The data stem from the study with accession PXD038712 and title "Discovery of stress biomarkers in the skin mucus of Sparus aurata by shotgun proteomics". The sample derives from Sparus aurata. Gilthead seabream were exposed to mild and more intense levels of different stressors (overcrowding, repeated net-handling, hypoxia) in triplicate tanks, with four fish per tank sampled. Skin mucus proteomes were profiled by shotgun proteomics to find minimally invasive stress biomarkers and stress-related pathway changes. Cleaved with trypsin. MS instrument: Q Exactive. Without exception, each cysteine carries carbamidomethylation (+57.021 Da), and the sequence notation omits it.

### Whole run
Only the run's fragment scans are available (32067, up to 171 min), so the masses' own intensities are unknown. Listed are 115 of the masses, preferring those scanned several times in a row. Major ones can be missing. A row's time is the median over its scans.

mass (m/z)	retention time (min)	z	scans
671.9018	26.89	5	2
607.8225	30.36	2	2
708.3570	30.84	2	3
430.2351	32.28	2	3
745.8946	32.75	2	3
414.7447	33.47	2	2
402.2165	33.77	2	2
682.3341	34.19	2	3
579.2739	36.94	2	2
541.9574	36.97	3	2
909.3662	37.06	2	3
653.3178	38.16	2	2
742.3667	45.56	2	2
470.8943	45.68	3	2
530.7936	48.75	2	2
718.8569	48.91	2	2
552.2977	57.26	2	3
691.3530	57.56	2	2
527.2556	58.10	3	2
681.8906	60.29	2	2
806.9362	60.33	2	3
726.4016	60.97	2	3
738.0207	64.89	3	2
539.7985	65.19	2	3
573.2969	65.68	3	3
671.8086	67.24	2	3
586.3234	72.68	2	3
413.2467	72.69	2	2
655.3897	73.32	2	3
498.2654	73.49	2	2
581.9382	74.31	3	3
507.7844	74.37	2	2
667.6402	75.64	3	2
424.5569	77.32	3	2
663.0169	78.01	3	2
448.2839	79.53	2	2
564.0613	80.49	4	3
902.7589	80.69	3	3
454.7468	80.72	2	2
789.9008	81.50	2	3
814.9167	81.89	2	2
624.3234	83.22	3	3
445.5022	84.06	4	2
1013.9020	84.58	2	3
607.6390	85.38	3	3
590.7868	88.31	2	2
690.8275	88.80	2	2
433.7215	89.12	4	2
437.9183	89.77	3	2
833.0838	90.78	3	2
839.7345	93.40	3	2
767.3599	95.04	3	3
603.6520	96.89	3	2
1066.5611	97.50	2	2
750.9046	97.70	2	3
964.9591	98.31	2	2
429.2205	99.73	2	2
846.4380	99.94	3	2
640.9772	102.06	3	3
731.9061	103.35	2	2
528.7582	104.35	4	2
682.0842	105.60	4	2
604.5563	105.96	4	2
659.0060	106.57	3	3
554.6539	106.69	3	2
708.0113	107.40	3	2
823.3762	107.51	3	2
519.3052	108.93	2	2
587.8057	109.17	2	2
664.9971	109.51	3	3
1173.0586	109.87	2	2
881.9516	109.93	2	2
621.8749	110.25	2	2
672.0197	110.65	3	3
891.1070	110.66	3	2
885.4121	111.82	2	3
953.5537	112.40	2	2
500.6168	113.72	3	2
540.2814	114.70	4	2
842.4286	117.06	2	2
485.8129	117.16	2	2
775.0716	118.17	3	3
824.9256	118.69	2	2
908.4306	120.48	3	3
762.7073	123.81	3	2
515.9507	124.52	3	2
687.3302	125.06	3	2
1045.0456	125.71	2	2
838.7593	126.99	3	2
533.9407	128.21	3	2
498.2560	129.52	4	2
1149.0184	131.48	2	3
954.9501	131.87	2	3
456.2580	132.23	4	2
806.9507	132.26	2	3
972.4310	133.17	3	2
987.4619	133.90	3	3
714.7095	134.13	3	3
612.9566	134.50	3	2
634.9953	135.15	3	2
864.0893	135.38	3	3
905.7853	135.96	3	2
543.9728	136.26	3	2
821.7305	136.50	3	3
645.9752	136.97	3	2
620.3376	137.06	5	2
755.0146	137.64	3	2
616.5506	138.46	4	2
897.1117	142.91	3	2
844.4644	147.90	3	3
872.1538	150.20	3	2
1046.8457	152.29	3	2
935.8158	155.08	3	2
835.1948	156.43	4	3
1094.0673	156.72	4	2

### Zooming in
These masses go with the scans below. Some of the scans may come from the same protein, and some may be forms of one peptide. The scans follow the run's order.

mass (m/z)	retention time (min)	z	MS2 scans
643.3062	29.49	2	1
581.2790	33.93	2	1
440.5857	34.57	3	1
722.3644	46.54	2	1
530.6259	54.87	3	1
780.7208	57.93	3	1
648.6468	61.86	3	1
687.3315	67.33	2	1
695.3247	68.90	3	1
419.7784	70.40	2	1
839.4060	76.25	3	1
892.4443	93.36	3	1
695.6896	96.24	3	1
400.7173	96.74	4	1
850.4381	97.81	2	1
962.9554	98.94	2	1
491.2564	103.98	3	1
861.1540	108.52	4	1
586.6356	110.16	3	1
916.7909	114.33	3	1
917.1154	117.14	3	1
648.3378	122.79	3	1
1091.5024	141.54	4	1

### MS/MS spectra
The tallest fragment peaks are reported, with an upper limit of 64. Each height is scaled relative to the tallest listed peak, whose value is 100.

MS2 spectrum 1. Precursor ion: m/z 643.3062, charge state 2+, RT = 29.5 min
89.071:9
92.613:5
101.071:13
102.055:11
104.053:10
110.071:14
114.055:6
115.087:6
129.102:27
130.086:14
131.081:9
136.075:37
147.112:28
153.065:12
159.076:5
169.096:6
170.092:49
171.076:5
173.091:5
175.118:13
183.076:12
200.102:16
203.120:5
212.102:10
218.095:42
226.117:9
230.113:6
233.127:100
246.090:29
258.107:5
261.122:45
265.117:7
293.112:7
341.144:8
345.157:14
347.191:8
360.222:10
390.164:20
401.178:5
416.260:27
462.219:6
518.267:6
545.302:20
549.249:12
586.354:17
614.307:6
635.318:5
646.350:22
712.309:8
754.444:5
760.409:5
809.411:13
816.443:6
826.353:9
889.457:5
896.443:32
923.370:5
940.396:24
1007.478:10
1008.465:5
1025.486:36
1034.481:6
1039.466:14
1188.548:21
Fragment assignments:
147.11 → y1
360.22 → y3
545.30 → y5
646.35 → y6
809.41 → y7
896.44 → y8
1025.49 → y9
1188.55 → y10
261.12 → b2
390.16 → b3
129.10 → y1-H2O
130.09 → y1-NH3
1007.48 → y9-H2O
1008.47 → y9-NH3
233.13 → a2
131.08 → int(TG-CO)
159.08 → int(TG)
265.12 → int(YT)
293.11 → int(YE)
401.18 → int(TGQN)
101.07 → Q immonium
102.06 → E immonium
136.08 → Y immonium
Candidate peptides:
* PYESYTGQNVK, confident
Protein: VPS26, retromer complex component B (VPS26B, A0A671WP75)

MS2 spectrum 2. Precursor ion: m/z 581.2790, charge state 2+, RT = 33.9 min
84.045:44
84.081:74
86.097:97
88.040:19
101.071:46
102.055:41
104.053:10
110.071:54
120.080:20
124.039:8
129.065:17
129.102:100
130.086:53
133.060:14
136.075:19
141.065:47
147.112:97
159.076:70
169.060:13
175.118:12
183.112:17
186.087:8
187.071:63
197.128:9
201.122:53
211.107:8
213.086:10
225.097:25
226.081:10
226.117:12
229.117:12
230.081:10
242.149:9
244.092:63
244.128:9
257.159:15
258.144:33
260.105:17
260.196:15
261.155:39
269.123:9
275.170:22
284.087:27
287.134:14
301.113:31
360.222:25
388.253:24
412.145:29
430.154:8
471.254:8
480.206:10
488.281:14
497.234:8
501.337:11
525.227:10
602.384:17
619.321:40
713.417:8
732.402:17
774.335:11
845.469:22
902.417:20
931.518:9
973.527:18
Fragment assignments:
147.11 → y1
261.16 → y2
360.22 → y3
488.28 → y4
619.32 → y5
732.40 → y6
187.07 → b2
430.15 → b4
129.10 → y1-H2O
130.09 → y1-NH3
244.13 → y2-NH3
471.25 → y4-NH3
169.06 → b2-H2O
284.09 → b3-H2O
412.15 → b4-H2O
525.23 → b5-H2O
102.06 → a1
159.08 → a2
301.11 → int(GDQ)
84.05 → E-H2O immonium
84.08 → K-NH3 immonium
86.10 → L/I immonium
88.04 → D immonium
101.07 → Q immonium
104.05 → M immonium
Candidate peptides:
* EGDQIMQVNK, probable
Protein: Tight junction protein 3 (tjp3, A0A671U5G7)

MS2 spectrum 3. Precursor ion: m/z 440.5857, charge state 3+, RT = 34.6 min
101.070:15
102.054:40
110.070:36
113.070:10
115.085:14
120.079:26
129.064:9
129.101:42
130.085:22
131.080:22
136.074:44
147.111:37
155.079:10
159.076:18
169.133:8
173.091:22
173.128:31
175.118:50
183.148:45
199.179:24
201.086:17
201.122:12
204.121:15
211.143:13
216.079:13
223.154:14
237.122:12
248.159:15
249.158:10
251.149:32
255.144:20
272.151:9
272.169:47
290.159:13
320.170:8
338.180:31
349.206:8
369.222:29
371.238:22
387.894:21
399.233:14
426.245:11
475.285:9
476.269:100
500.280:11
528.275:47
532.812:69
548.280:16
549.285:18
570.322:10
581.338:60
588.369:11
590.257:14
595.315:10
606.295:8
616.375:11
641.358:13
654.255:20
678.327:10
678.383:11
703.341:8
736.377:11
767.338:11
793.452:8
Fragment assignments:
175.12 → y1
272.17 → y2
369.22 → y3
595.32 → y5
532.81 → y9++
581.34 → y10++
387.89 → y10+++
159.08 → b2
255.14 → y2-NH3
131.08 → a2
102.05 → E immonium
Candidate peptides:
* ASPITVRPEPPR, confident
Protein: Tight junction protein 3 (tjp3, A0A671U5G7)

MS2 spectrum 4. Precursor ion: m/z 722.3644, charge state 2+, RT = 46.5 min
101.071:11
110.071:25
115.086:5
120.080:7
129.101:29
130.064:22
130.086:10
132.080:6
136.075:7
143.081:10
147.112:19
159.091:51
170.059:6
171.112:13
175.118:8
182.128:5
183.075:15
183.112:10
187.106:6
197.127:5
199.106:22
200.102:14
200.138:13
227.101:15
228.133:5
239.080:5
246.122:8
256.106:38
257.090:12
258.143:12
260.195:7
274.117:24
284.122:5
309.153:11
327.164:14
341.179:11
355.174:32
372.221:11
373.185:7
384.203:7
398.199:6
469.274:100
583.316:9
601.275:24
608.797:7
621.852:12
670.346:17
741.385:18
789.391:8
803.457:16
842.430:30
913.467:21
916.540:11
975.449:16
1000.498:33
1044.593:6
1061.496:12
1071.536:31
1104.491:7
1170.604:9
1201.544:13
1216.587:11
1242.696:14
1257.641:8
Fragment assignments:
147.11 → y1
372.22 → y3
469.27 → y4
583.32 → y5
670.35 → y6
741.39 → y7
842.43 → y8
913.47 → y9
1000.50 → y10
1071.54 → y11
1170.60 → y12
1257.64 → y13
274.12 → b2
373.19 → b3
975.45 → b10
129.10 → y1-H2O
130.09 → y1-NH3
258.14 → y2-NH3
256.11 → b2-H2O
355.17 → b3-H2O
246.12 → a2
171.11 → int(VA)
187.11 → int(SV)
309.15 → int(NPP)
101.07 → Q immonium
159.09 → W immonium
Candidate peptides:
* WSVASATASNPPQK, confident
Protein: Tight junction protein 3 (tjp3, A0A671U5G7)
Likely also present: AQPTQLGTQTGVIK/2 at m/z 721.41, with b2 200.10, y2 260.20, b4 398.20, y8 803.46, y9 916.54, y10 1044.59, y12 1242.70

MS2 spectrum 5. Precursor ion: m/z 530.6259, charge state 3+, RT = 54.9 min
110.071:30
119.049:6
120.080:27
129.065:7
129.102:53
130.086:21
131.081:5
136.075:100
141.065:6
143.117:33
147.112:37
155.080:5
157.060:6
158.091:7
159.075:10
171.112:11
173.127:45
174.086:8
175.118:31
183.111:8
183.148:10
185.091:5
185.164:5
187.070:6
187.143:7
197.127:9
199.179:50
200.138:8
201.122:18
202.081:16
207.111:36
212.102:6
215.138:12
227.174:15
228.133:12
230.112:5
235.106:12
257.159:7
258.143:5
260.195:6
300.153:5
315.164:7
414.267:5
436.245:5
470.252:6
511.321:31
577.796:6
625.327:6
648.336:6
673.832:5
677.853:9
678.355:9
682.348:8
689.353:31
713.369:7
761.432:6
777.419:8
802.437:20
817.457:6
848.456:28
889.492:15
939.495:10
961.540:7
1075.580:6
Fragment assignments:
147.11 → y1
260.20 → y2
414.27 → y4
511.32 → y5
777.42 → y7
848.46 → y8
961.54 → y9
1075.58 → y10
625.33 → y12++
682.35 → y13++
227.17 → b2
129.10 → y1-H2O
130.09 → y1-NH3
673.83 → y13-NH3++
713.37 → b14-H2O++
199.18 → a2
315.16 → int(LNS)
110.07 → H immonium
Candidate peptides:
* LLNSSNIAEHPGPIK, confident
Protein: CCR4-NOT transcription complex subunit 10 (CNOT10, A0A671U2J8)

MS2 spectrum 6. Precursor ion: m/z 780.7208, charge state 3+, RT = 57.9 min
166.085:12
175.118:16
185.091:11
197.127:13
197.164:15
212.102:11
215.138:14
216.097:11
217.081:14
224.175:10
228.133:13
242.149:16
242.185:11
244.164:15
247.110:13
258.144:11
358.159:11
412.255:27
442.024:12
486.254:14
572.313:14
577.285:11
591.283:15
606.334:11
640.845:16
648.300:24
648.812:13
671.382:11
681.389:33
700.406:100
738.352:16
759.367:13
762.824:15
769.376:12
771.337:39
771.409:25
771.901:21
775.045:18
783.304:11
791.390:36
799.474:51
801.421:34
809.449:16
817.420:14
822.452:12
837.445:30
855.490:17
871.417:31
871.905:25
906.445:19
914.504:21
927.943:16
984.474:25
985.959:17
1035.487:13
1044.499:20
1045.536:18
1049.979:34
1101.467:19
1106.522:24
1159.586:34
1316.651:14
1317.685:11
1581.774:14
Fragment assignments:
700.41 → y6
799.47 → y7
914.50 → y8
1045.54 → y9
1159.59 → y10
1581.77 → y14
791.39 → y14++
927.94 → y16++
1049.98 → y18++
1106.52 → y19++
242.19 → b2
486.25 → b4
759.37 → b6
1044.50 → b9
591.28 → b10++
648.30 → b11++
771.34 → b13++
224.18 → b2-H2O
762.82 → b13-NH3++
775.05 → p-NH3+++
185.09 → int(PS)
197.13 → int(VP)
212.10 → int(PN)
358.16 → int(LED)
Candidate peptides:
* KLEDICPSTHNMDVPNVSRK, confident
Protein: Eukaryotic translation initiation factor 5A (eif5a2, A0A671YTM4)

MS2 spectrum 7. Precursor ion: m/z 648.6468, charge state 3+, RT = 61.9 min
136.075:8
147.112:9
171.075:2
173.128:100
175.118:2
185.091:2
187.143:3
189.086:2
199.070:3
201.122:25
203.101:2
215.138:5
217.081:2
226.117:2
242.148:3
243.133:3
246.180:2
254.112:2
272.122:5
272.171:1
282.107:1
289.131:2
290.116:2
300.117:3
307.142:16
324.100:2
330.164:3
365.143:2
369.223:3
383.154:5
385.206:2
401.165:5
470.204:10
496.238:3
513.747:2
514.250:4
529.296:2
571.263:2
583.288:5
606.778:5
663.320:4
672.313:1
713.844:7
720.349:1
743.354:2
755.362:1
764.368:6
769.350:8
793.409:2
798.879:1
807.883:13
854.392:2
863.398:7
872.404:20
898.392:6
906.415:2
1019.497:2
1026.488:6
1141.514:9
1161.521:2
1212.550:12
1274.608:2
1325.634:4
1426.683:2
Fragment assignments:
147.11 → y1
307.14 → y2
470.20 → y3
583.29 → y4
769.35 → y6
898.39 → y7
1026.49 → y8
513.75 → y8++
1141.51 → y9
571.26 → y9++
1212.55 → y10
606.78 → y10++
1325.63 → y11
663.32 → y11++
1426.68 → y12
713.84 → y12++
764.37 → y13++
807.88 → y14++
872.40 → y15++
201.12 → b2
330.16 → b3
289.13 → y2-H2O
290.12 → y2-NH3
755.36 → y13-H2O++
798.88 → y14-H2O++
863.40 → y15-H2O++
672.31 → b13-H2O++
173.13 → a2
171.08 → int(ST-H2O)
185.09 → int(TT-H2O)
187.14 → int(TL-CO)
189.09 → int(ST)
199.07 → int(ES-H2O)
203.10 → int(TT)
215.14 → int(TL)
217.08 → int(ES)
243.13 → int(LE)
324.10 → int(YC)
136.08 → Y immonium
Candidate peptides:
* SLESTTLADKEGEIYCK, confident
Protein: Cysteine and glycine-rich protein 1 (CSRP1, A0A671WEY6)

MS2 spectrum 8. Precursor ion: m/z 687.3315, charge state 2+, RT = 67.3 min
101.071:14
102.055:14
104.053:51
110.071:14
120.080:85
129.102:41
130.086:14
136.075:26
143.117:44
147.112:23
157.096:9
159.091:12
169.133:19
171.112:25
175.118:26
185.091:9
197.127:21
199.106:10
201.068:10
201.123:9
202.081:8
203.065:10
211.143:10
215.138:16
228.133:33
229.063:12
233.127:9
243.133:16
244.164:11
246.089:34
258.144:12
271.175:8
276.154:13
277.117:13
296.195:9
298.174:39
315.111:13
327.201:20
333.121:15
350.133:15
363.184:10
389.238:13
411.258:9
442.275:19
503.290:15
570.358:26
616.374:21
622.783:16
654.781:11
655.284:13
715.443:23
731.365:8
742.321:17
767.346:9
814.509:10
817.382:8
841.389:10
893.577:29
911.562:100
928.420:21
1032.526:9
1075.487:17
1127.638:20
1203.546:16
Fragment assignments:
147.11 → y1
276.15 → y2
363.18 → y3
742.32 → y6
841.39 → y7
928.42 → y8
1075.49 → y9
1203.55 → y11
171.11 → b2
228.13 → b3
129.10 → y1-H2O
130.09 → y1-NH3
258.14 → y2-H2O
143.12 → a2
102.06 → E immonium
120.08 → F immonium
136.08 → Y immonium
Candidate peptides:
* AVGAFSVTYDSEK, confident
Protein: Fragile X messenger ribonucleoprotein 1 (FMR1, A0A671Y8S7)

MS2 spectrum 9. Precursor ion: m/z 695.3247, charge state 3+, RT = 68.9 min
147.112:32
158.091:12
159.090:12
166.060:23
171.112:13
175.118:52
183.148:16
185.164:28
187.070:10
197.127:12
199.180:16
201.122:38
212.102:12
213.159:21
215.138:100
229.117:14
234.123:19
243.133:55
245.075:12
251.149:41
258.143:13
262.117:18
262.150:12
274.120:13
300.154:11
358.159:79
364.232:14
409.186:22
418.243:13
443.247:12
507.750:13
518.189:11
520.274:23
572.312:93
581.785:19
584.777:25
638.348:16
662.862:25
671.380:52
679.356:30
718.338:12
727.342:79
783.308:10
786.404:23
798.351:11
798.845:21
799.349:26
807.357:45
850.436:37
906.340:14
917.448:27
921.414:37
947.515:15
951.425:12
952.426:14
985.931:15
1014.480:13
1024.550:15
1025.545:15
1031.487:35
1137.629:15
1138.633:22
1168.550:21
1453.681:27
Fragment assignments:
175.12 → y1
262.15 → y2
572.31 → y5
671.38 → y6
786.40 → y7
917.45 → y8
1031.49 → y9
1168.55 → y10
584.78 → y10++
1453.68 → y13
727.34 → y13++
807.36 → y14++
921.41 → y16++
985.93 → y17++
243.13 → b2
358.16 → b3
158.09 → y1-NH3
718.34 → y13-H2O++
798.35 → y14-H2O++
798.85 → y14-NH3++
215.14 → a2
197.13 → int(VP)
201.12 → int(DI-CO)
212.10 → int(PN)
229.12 → int(DI)
245.08 → int(ED)
274.12 → int(IC)
518.19 → int(EDIC)
799.35 → y14-NH3++ iso1
Candidate peptides:
* LEDICPSTHNMDVPNVSR, confident
Protein: Eukaryotic translation initiation factor 5A (eif5a2, A0A671YTM4)

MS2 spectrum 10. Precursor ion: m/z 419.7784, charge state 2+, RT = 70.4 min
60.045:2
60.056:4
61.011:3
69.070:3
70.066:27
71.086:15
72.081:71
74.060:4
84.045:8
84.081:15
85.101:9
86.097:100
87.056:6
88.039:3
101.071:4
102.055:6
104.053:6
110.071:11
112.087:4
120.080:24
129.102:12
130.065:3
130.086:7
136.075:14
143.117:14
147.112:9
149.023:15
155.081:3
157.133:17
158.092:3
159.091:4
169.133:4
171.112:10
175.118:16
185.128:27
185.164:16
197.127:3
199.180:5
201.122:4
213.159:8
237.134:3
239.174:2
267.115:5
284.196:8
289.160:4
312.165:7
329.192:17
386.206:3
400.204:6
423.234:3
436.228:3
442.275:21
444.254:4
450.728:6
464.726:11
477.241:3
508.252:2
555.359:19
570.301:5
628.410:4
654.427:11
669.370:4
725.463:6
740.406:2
Fragment assignments:
175.12 → y1
329.19 → y3
442.28 → y4
555.36 → y5
654.43 → y6
725.46 → y7
185.13 → b2
284.20 → b3
158.09 → y1-NH3
312.17 → y3-NH3
157.13 → a2
143.12 → int(AV-CO)
155.08 → int(PG)
171.11 → int(AV)
185.16 → int(VI-CO)
213.16 → int(VI)
70.07 → P immonium
72.08 → V immonium
86.10 → L/I immonium
112.09 → R-NH3 immonium
Candidate peptides:
* LAVILPGR, confident
Protein: Activating signal cointegrator 1 (TRIP4, A0A671V6J8)

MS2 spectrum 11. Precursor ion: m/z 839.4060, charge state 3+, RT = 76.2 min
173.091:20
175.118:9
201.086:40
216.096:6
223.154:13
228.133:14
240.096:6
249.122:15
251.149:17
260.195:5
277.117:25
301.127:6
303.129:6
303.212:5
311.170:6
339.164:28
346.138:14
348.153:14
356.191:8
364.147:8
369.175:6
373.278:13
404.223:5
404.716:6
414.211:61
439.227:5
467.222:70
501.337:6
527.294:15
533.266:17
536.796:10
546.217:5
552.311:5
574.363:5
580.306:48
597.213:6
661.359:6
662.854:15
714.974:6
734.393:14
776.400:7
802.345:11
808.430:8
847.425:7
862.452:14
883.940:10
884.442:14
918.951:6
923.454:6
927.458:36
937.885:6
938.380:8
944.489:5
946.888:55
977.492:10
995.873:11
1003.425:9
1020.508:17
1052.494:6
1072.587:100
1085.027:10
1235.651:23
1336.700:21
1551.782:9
Fragment assignments:
303.21 → y2
574.36 → y5
734.39 → y6
862.45 → y7
1072.59 → y9
536.80 → y9++
1235.65 → y10
1336.70 → y11
1551.78 → y13
776.40 → y13++
883.94 → y16++
927.46 → y17++
1020.51 → y19++
1085.03 → y20++
201.09 → b2
348.15 → b3
918.95 → y17-NH3++
546.22 → b5-H2O
173.09 → a2
216.10 → int(SGA)
303.13 → int(SSGA)
346.14 → int(FES-H2O)
364.15 → int(FES)
884.44 → y16++ iso1
Candidate peptides:
* AEFESVSSGASQTYPIQCSALRK, confident
Protein: Eukaryotic translation initiation factor 5A (eif5a2, A0A671YTM4)

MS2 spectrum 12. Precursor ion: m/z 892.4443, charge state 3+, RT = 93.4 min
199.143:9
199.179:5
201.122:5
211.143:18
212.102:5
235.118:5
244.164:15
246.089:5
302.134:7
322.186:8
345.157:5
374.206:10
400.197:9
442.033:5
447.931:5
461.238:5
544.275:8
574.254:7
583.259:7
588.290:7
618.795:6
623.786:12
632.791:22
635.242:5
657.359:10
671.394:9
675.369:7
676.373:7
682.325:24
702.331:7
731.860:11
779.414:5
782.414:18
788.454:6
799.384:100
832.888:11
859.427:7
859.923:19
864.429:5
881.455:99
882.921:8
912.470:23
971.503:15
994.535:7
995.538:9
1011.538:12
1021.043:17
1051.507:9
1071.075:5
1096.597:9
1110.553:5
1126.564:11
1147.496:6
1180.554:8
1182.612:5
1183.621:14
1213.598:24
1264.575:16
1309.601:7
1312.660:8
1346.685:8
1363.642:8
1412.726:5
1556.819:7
Fragment assignments:
588.29 → y6
702.33 → y7
799.38 → y8
400.20 → y8++
912.47 → y9
1011.54 → y10
1126.56 → y11
1213.60 → y12
1312.66 → y13
583.26 → b11++
1264.58 → b12
632.79 → b12++
1363.64 → b13
682.33 → b13++
731.86 → b14++
832.89 → b16++
1147.50 → b11-H2O
574.25 → b11-H2O++
623.79 → b12-H2O++
199.14 → int(VV)
201.12 → int(TV)
211.14 → int(LP)
212.10 → int(PN)
235.12 → int(PH)
302.13 → int(VSD)
Candidate peptides:
* DKPHPDTGDTTVVVSDVLPNGPAMGR, probable
Protein: Tight junction protein 3 (tjp3, A0A671U5G7)

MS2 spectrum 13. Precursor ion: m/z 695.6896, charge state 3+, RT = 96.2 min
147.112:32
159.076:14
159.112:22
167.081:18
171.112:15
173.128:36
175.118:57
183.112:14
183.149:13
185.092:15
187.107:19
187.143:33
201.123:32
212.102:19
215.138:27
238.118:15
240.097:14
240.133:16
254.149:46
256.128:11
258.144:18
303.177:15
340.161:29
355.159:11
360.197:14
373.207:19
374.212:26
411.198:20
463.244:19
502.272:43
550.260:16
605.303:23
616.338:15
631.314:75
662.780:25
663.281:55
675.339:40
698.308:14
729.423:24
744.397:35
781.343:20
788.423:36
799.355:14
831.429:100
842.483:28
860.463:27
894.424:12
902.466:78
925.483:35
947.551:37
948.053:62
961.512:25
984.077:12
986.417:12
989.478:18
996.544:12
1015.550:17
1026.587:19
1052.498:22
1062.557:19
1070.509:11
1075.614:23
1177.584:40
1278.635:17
Fragment assignments:
175.12 → y1
303.18 → y2
374.21 → y3
502.27 → y4
631.31 → y5
744.40 → y6
831.43 → y7
902.47 → y8
1015.55 → y9
605.30 → y17+++
159.08 → b2
1070.51 → b11
254.15 → b3-H2O
1052.50 → b11-H2O
340.16 → int(PNQ)
373.21 → int(TLAS)
411.20 → int(PNQA)
Candidate peptides:
* GTIPNQASAETLASLEQAQR, confident
Protein: Tight junction protein 3 (tjp3, A0A671U5G7)

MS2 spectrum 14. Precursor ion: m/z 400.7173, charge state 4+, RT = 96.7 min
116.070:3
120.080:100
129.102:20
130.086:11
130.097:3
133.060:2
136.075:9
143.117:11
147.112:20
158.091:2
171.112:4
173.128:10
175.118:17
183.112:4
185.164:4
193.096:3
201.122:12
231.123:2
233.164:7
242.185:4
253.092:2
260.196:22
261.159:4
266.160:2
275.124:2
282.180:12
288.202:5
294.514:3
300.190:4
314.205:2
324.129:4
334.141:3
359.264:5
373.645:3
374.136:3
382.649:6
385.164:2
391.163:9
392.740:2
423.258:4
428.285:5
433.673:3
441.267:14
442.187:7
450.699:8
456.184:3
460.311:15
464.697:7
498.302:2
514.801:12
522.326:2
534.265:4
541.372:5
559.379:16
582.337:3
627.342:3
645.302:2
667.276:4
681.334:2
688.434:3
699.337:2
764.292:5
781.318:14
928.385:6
Fragment assignments:
147.11 → y1
260.20 → y2
359.26 → y3
460.31 → y4
559.38 → y5
266.16 → b2
667.28 → b6
334.14 → b6++
781.32 → b7
391.16 → b7++
928.39 → b8
464.70 → b8++
129.10 → y1-H2O
130.09 → y1-NH3
242.19 → y2-H2O
541.37 → y5-H2O
764.29 → b7-NH3
382.65 → b7-NH3++
456.18 → b8-NH3++
173.13 → int(VT-CO)
183.11 → int(VT-H2O)
201.12 → int(VT)
233.16 → int(FL-CO)
253.09 → int(HD)
261.16 → int(FL)
282.18 → int(VTV-H2O)
300.19 → int(VTV)
314.21 → int(LVT)
120.08 → F immonium
Candidate peptides:
* KHDNGDNFLVTVLK, confident
Protein: Eukaryotic translation initiation factor 5A (eif5a2, A0A671YTM4)

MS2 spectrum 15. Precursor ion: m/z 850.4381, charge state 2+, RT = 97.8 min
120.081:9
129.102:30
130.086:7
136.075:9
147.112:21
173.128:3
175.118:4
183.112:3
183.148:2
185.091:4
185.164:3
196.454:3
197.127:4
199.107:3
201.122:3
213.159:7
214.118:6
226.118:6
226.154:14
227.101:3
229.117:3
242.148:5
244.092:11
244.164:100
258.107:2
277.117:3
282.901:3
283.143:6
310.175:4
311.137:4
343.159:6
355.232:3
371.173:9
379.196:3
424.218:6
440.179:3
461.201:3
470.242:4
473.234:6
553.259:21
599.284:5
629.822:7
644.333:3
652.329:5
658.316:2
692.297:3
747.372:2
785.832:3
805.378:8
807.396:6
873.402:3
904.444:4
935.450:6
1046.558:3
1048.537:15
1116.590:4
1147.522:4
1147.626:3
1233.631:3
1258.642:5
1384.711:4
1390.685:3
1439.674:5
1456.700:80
Fragment assignments: none made
Candidate peptides: none found

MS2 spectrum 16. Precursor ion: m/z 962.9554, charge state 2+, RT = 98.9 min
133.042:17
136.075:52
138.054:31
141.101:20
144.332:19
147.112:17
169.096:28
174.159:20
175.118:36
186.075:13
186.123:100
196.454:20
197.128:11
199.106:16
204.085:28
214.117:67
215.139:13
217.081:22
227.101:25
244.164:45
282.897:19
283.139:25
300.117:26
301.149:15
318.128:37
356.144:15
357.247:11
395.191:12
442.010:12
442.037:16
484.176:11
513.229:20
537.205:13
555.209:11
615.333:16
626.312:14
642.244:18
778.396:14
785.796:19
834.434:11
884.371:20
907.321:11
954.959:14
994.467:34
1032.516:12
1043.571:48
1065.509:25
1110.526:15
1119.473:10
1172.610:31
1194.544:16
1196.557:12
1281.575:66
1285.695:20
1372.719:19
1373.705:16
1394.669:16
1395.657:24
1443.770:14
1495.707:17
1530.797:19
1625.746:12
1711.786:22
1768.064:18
Fragment assignments:
147.11 → y1
244.16 → y2
357.25 → y3
615.33 → y5
778.40 → y6
994.47 → y8
1065.51 → y9
1194.54 → y10
1281.58 → y11
1394.67 → y12
1495.71 → y13
1711.79 → y15
214.12 → b2
301.15 → b3
283.14 → b3-H2O
513.23 → b5-H2O
626.31 → b6-H2O
186.12 → a2
197.13 → int(TL-H2O)
215.14 → int(TL)
217.08 → int(SE)
300.12 → int(SET-H2O)
318.13 → int(SET)
136.08 → Y immonium
Candidate peptides:
* NVSETLSEASEYEELPK, confident
Protein: Proline rich coiled-coil 2B (PRRC2B, A0A671VDV1)

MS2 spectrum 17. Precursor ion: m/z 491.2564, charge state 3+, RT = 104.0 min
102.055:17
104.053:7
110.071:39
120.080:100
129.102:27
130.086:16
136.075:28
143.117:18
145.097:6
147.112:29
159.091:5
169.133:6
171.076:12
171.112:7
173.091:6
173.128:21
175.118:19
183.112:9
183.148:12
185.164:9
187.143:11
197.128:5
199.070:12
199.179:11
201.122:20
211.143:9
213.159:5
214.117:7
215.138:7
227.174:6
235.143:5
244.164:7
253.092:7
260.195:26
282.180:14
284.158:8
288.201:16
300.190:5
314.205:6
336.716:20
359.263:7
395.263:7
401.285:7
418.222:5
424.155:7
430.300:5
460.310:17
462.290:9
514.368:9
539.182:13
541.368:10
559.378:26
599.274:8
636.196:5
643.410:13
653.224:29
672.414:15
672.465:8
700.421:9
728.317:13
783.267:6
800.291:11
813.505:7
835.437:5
Against scan 14, this peptide measures about 128.09 Da lighter. Shared peaks include scan 14's y1, y2, y3, y4 and y5. Shifted by that mass: that scan's b6 to 539.18 (b5 here), b7 to 653.22 (b6 here), b8 to 800.29 (b7 here).
Fragment assignments:
147.11 → y1
260.20 → y2
359.26 → y3
460.31 → y4
559.38 → y5
672.47 → y6
253.09 → b2
424.16 → b4
539.18 → b5
653.22 → b6
800.29 → b7
129.10 → y1-H2O
130.09 → y1-NH3
541.37 → y5-H2O
636.20 → b6-NH3
783.27 → b7-NH3
173.13 → int(VT-CO)
183.11 → int(VT-H2O)
185.16 → int(LV-CO)
201.12 → int(VT)
213.16 → int(LV)
282.18 → int(VTV-H2O)
300.19 → int(VTV)
314.21 → int(LVT)
110.07 → H immonium
120.08 → F immonium
Candidate peptides:
* HDNGDNFLVTVLK, confident
Protein: Eukaryotic translation initiation factor 5A (eif5a2, A0A671YTM4)

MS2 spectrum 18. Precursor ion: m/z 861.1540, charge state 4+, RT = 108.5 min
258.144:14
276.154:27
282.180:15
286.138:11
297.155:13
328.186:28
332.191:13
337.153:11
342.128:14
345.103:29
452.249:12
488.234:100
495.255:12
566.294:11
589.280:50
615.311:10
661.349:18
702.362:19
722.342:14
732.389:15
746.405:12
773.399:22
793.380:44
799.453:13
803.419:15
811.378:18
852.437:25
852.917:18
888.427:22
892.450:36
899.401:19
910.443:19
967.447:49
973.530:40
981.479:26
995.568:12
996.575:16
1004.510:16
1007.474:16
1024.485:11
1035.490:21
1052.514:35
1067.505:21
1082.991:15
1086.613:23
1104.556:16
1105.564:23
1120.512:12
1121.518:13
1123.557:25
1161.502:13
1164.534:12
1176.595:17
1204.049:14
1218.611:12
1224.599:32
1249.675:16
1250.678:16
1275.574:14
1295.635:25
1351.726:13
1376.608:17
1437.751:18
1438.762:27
Fragment assignments: none made
Candidate peptides: no peptide assigned

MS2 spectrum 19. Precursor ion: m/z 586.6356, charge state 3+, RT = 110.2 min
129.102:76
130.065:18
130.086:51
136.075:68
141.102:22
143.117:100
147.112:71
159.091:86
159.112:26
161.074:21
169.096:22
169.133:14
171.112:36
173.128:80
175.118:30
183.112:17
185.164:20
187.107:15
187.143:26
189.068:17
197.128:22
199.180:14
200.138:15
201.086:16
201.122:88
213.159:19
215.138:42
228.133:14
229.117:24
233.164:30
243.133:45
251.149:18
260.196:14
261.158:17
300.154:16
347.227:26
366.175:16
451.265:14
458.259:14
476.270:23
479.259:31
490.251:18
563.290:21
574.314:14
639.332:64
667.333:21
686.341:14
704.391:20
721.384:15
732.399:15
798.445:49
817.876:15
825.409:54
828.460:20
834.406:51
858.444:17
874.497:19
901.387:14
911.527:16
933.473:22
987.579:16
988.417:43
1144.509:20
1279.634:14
Fragment assignments:
147.11 → y1
260.20 → y2
347.23 → y3
476.27 → y4
639.33 → y5
825.41 → y6
1279.63 → y11
229.12 → b2
479.26 → b4
834.41 → b8
933.47 → b9
129.10 → y1-H2O
130.09 → y1-NH3
458.26 → y4-H2O
201.12 → a2
451.27 → a4
366.18 → int(DLH)
136.08 → Y immonium
159.09 → W immonium
Candidate peptides:
* IDLHPGSNVWYESLK, confident
Protein: Tight junction protein 3 (tjp3, A0A671U5G7)

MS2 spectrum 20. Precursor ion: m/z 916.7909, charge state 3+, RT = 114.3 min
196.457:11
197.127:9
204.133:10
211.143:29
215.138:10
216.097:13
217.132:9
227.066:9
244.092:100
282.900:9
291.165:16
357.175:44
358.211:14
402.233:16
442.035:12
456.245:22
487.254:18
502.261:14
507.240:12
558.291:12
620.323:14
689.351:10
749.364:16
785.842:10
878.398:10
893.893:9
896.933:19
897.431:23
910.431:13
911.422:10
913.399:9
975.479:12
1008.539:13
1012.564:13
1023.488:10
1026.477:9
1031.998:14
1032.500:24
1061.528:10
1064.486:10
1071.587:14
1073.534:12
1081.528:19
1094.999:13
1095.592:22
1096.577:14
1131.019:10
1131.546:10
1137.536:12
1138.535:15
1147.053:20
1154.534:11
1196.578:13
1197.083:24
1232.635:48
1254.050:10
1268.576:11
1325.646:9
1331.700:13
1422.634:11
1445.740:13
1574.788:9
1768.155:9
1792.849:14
Fragment assignments:
1008.54 → y8
1232.64 → y10
1331.70 → y11
1445.74 → y12
1574.79 → y13
1792.85 → y15
896.93 → y15++
1032.00 → y18++
1081.53 → y19++
1147.05 → y20++
1196.58 → y21++
244.09 → b2
357.18 → b3
456.25 → b4
1023.49 → y18-NH3++
1138.54 → y20-NH3++
227.07 → b2-NH3
216.10 → a2
197.13 → int(TI-H2O)
215.14 → int(TI)
897.43 → y15++ iso1
1032.50 → y18++ iso1
1197.08 → y21++ iso1
Candidate peptides:
* DQIVMVNGVSMENVHSNYTIQTLR, confident
Protein: Tight junction protein 3 (tjp3, A0A671U5G7)

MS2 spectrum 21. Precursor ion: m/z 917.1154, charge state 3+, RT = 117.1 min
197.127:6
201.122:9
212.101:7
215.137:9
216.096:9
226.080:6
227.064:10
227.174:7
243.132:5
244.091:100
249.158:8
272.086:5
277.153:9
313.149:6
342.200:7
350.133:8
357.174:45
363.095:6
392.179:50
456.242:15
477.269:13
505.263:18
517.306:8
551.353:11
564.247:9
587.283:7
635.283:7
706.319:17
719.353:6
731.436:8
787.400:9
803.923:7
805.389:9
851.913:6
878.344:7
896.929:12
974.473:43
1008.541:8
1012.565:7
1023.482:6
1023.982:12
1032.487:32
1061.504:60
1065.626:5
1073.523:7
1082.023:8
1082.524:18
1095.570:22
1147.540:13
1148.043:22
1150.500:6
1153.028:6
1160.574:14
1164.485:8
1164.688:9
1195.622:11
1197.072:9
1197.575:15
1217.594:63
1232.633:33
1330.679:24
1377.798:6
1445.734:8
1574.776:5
Relative to scan 20, the neutral mass is about 0.97 Da heavier. The peaks in common include scan 20's b2, b3, b4, y8, y10, y12, y13 and y15++. Shifted by that mass, divided by the ion's charge: scan 20's y18++ to 1032.49, y19++ to 1082.02, y20++ to 1147.54, y21++ to 1197.07.
Fragment assignments:
517.31 → y4
731.44 → y6
1008.54 → y8
1095.57 → y9
1232.63 → y10
1445.73 → y12
1574.78 → y13
896.93 → y15++
1032.49 → y18++
1082.02 → y19++
1147.54 → y20++
1197.07 → y21++
244.09 → b2
357.17 → b3
456.24 → b4
587.28 → b5
1023.48 → y18-H2O++
1023.98 → y18-NH3++
226.08 → b2-H2O
227.06 → b2-NH3
216.10 → a2
1082.52 → y19++ iso1
1148.04 → y20++ iso1
1197.58 → y21++ iso1
Candidate peptides:
* DQIVMVN[+0.9840]GVSMENVHSNYTIQTLR, probable
Protein: Tight junction protein 3 (tjp3, A0A671U5G7)

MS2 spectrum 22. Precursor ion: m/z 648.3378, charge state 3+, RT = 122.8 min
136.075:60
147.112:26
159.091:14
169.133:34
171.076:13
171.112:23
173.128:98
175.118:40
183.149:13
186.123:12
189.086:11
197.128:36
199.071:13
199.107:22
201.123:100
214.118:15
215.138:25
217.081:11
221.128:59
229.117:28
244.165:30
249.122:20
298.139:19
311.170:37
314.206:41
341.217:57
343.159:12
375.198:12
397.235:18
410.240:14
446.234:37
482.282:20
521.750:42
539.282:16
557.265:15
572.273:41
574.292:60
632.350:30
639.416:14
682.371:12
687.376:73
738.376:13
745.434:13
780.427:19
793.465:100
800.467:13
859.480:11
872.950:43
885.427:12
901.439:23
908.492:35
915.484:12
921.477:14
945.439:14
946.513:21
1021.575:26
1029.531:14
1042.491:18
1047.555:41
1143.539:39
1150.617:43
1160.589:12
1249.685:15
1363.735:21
Fragment assignments:
175.12 → y1
375.20 → y3
446.23 → y4
574.29 → y5
687.38 → y6
800.47 → y7
915.48 → y8
1029.53 → y9
872.95 → y15++
921.48 → y16++
199.11 → b2
1143.54 → b10
572.27 → b10++
557.27 → y5-NH3
171.11 → a2
343.16 → int(NDI)
Candidate peptides:
* TPFDRPTVNDILQAAER, confident
Protein: Uncharacterized protein (selenol, A0A671V557)
Likely also present: SLLAPVNVEIDPTIHGIR/3 at m/z 648.70, with b2 201.12, b3 314.21, y4 482.28, y7 793.47, y8 908.49, y9 1021.58, y10 1150.62, y11 1249.69, y12 1363.74

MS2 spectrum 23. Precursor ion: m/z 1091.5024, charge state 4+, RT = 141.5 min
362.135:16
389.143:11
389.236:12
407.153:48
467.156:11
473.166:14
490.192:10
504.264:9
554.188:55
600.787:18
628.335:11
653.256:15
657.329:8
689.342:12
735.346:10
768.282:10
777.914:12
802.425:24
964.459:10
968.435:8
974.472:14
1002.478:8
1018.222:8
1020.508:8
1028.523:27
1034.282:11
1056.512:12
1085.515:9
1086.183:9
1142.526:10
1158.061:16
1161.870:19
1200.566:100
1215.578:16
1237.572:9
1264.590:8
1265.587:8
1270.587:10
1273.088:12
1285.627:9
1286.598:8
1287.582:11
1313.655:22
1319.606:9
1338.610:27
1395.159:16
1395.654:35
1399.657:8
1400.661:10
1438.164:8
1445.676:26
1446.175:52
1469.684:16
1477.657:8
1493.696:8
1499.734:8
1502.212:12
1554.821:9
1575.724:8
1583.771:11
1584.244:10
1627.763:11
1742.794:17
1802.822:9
Fragment assignments:
389.24 → y3
504.26 → y4
689.34 → y6
802.43 → y7
974.47 → y9
1200.57 → y11
600.79 → y11++
1313.66 → y12
657.33 → y12++
1554.82 → y14
777.91 → y14++
1028.52 → y18++
1158.06 → y21++
1215.58 → y22++
1273.09 → y23++
1338.61 → y24++
1395.16 → y25++
1445.68 → y26++
1502.21 → y27++
1237.57 → y33+++
1270.59 → y34+++
1319.61 → y35+++
407.15 → b3
554.19 → b4
653.26 → b5
768.28 → b6
1493.70 → y27-NH3++
389.14 → b3-H2O
490.19 → b4-CH4SO
362.14 → int(M[+15.9949]VD)
1395.65 → y25++ iso1
1446.18 → y26++ iso1
Candidate peptides:
* DYQM[+15.9949]VDINDSYLTLMDDSGDTREDLKLPEGDLGQDIEK, confident
Protein: Eukaryotic translation initiation factor 5A (eif5a2, A0A671YTM4)

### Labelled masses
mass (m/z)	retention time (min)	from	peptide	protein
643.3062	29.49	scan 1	PYESYTGQNVK	VPS26B
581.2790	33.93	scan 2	EGDQIMQVNK	tjp3
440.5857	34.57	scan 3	ASPITVRPEPPR	tjp3
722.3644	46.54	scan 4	WSVASATASNPPQK	tjp3
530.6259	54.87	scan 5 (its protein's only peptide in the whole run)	LLNSSNIAEHPGPIK	CNOT10 (rests on one peptide)
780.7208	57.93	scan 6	KLEDICPSTHNMDVPNVSRK	eif5a2
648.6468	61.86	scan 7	SLESTTLADKEGEIYCK	CSRP1
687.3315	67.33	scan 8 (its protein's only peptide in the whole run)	AVGAFSVTYDSEK	FMR1 (rests on one peptide)
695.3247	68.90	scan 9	LEDICPSTHNMDVPNVSR	eif5a2
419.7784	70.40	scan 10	LAVILPGR	TRIP4
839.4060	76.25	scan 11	AEFESVSSGASQTYPIQCSALRK	eif5a2
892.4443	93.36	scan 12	DKPHPDTGDTTVVVSDVLPNGPAMGR	tjp3
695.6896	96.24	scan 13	GTIPNQASAETLASLEQAQR	tjp3
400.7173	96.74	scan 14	KHDNGDNFLVTVLK	eif5a2
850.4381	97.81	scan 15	unknown	-
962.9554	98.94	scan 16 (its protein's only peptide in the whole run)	NVSETLSEASEYEELPK	PRRC2B (rests on one peptide)
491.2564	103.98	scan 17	HDNGDNFLVTVLK	eif5a2
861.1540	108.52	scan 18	unknown	-
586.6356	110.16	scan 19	IDLHPGSNVWYESLK	tjp3
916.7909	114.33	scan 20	DQIVMVNGVSMENVHSNYTIQTLR	tjp3
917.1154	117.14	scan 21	DQIVMVN[+0.9840]GVSMENVHSNYTIQTLR	tjp3
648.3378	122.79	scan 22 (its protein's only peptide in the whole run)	TPFDRPTVNDILQAAER	selenol (rests on one peptide)
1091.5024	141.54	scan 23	DYQM[+15.9949]VDINDSYLTLMDDSGDTREDLKLPEGDLGQDIEK	eif5a2

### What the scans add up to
- Scans 2, 3, 4, 12, 13, 19, 20 and 21: 7 peptides of Tight junction protein 3 (tjp3, A0A671U5G7). These scans cover residues 62-87, 92-115, 482-493, 546-559, 738-747, 847-866 and 1054-1068 of its 1339 residues.
- Scans 6, 9, 11, 14, 17 and 23: 6 peptides of Eukaryotic translation initiation factor 5A (eif5a2, A0A671YTM4). These scans cover residues 6-28 and 69-140 of its 154 residues.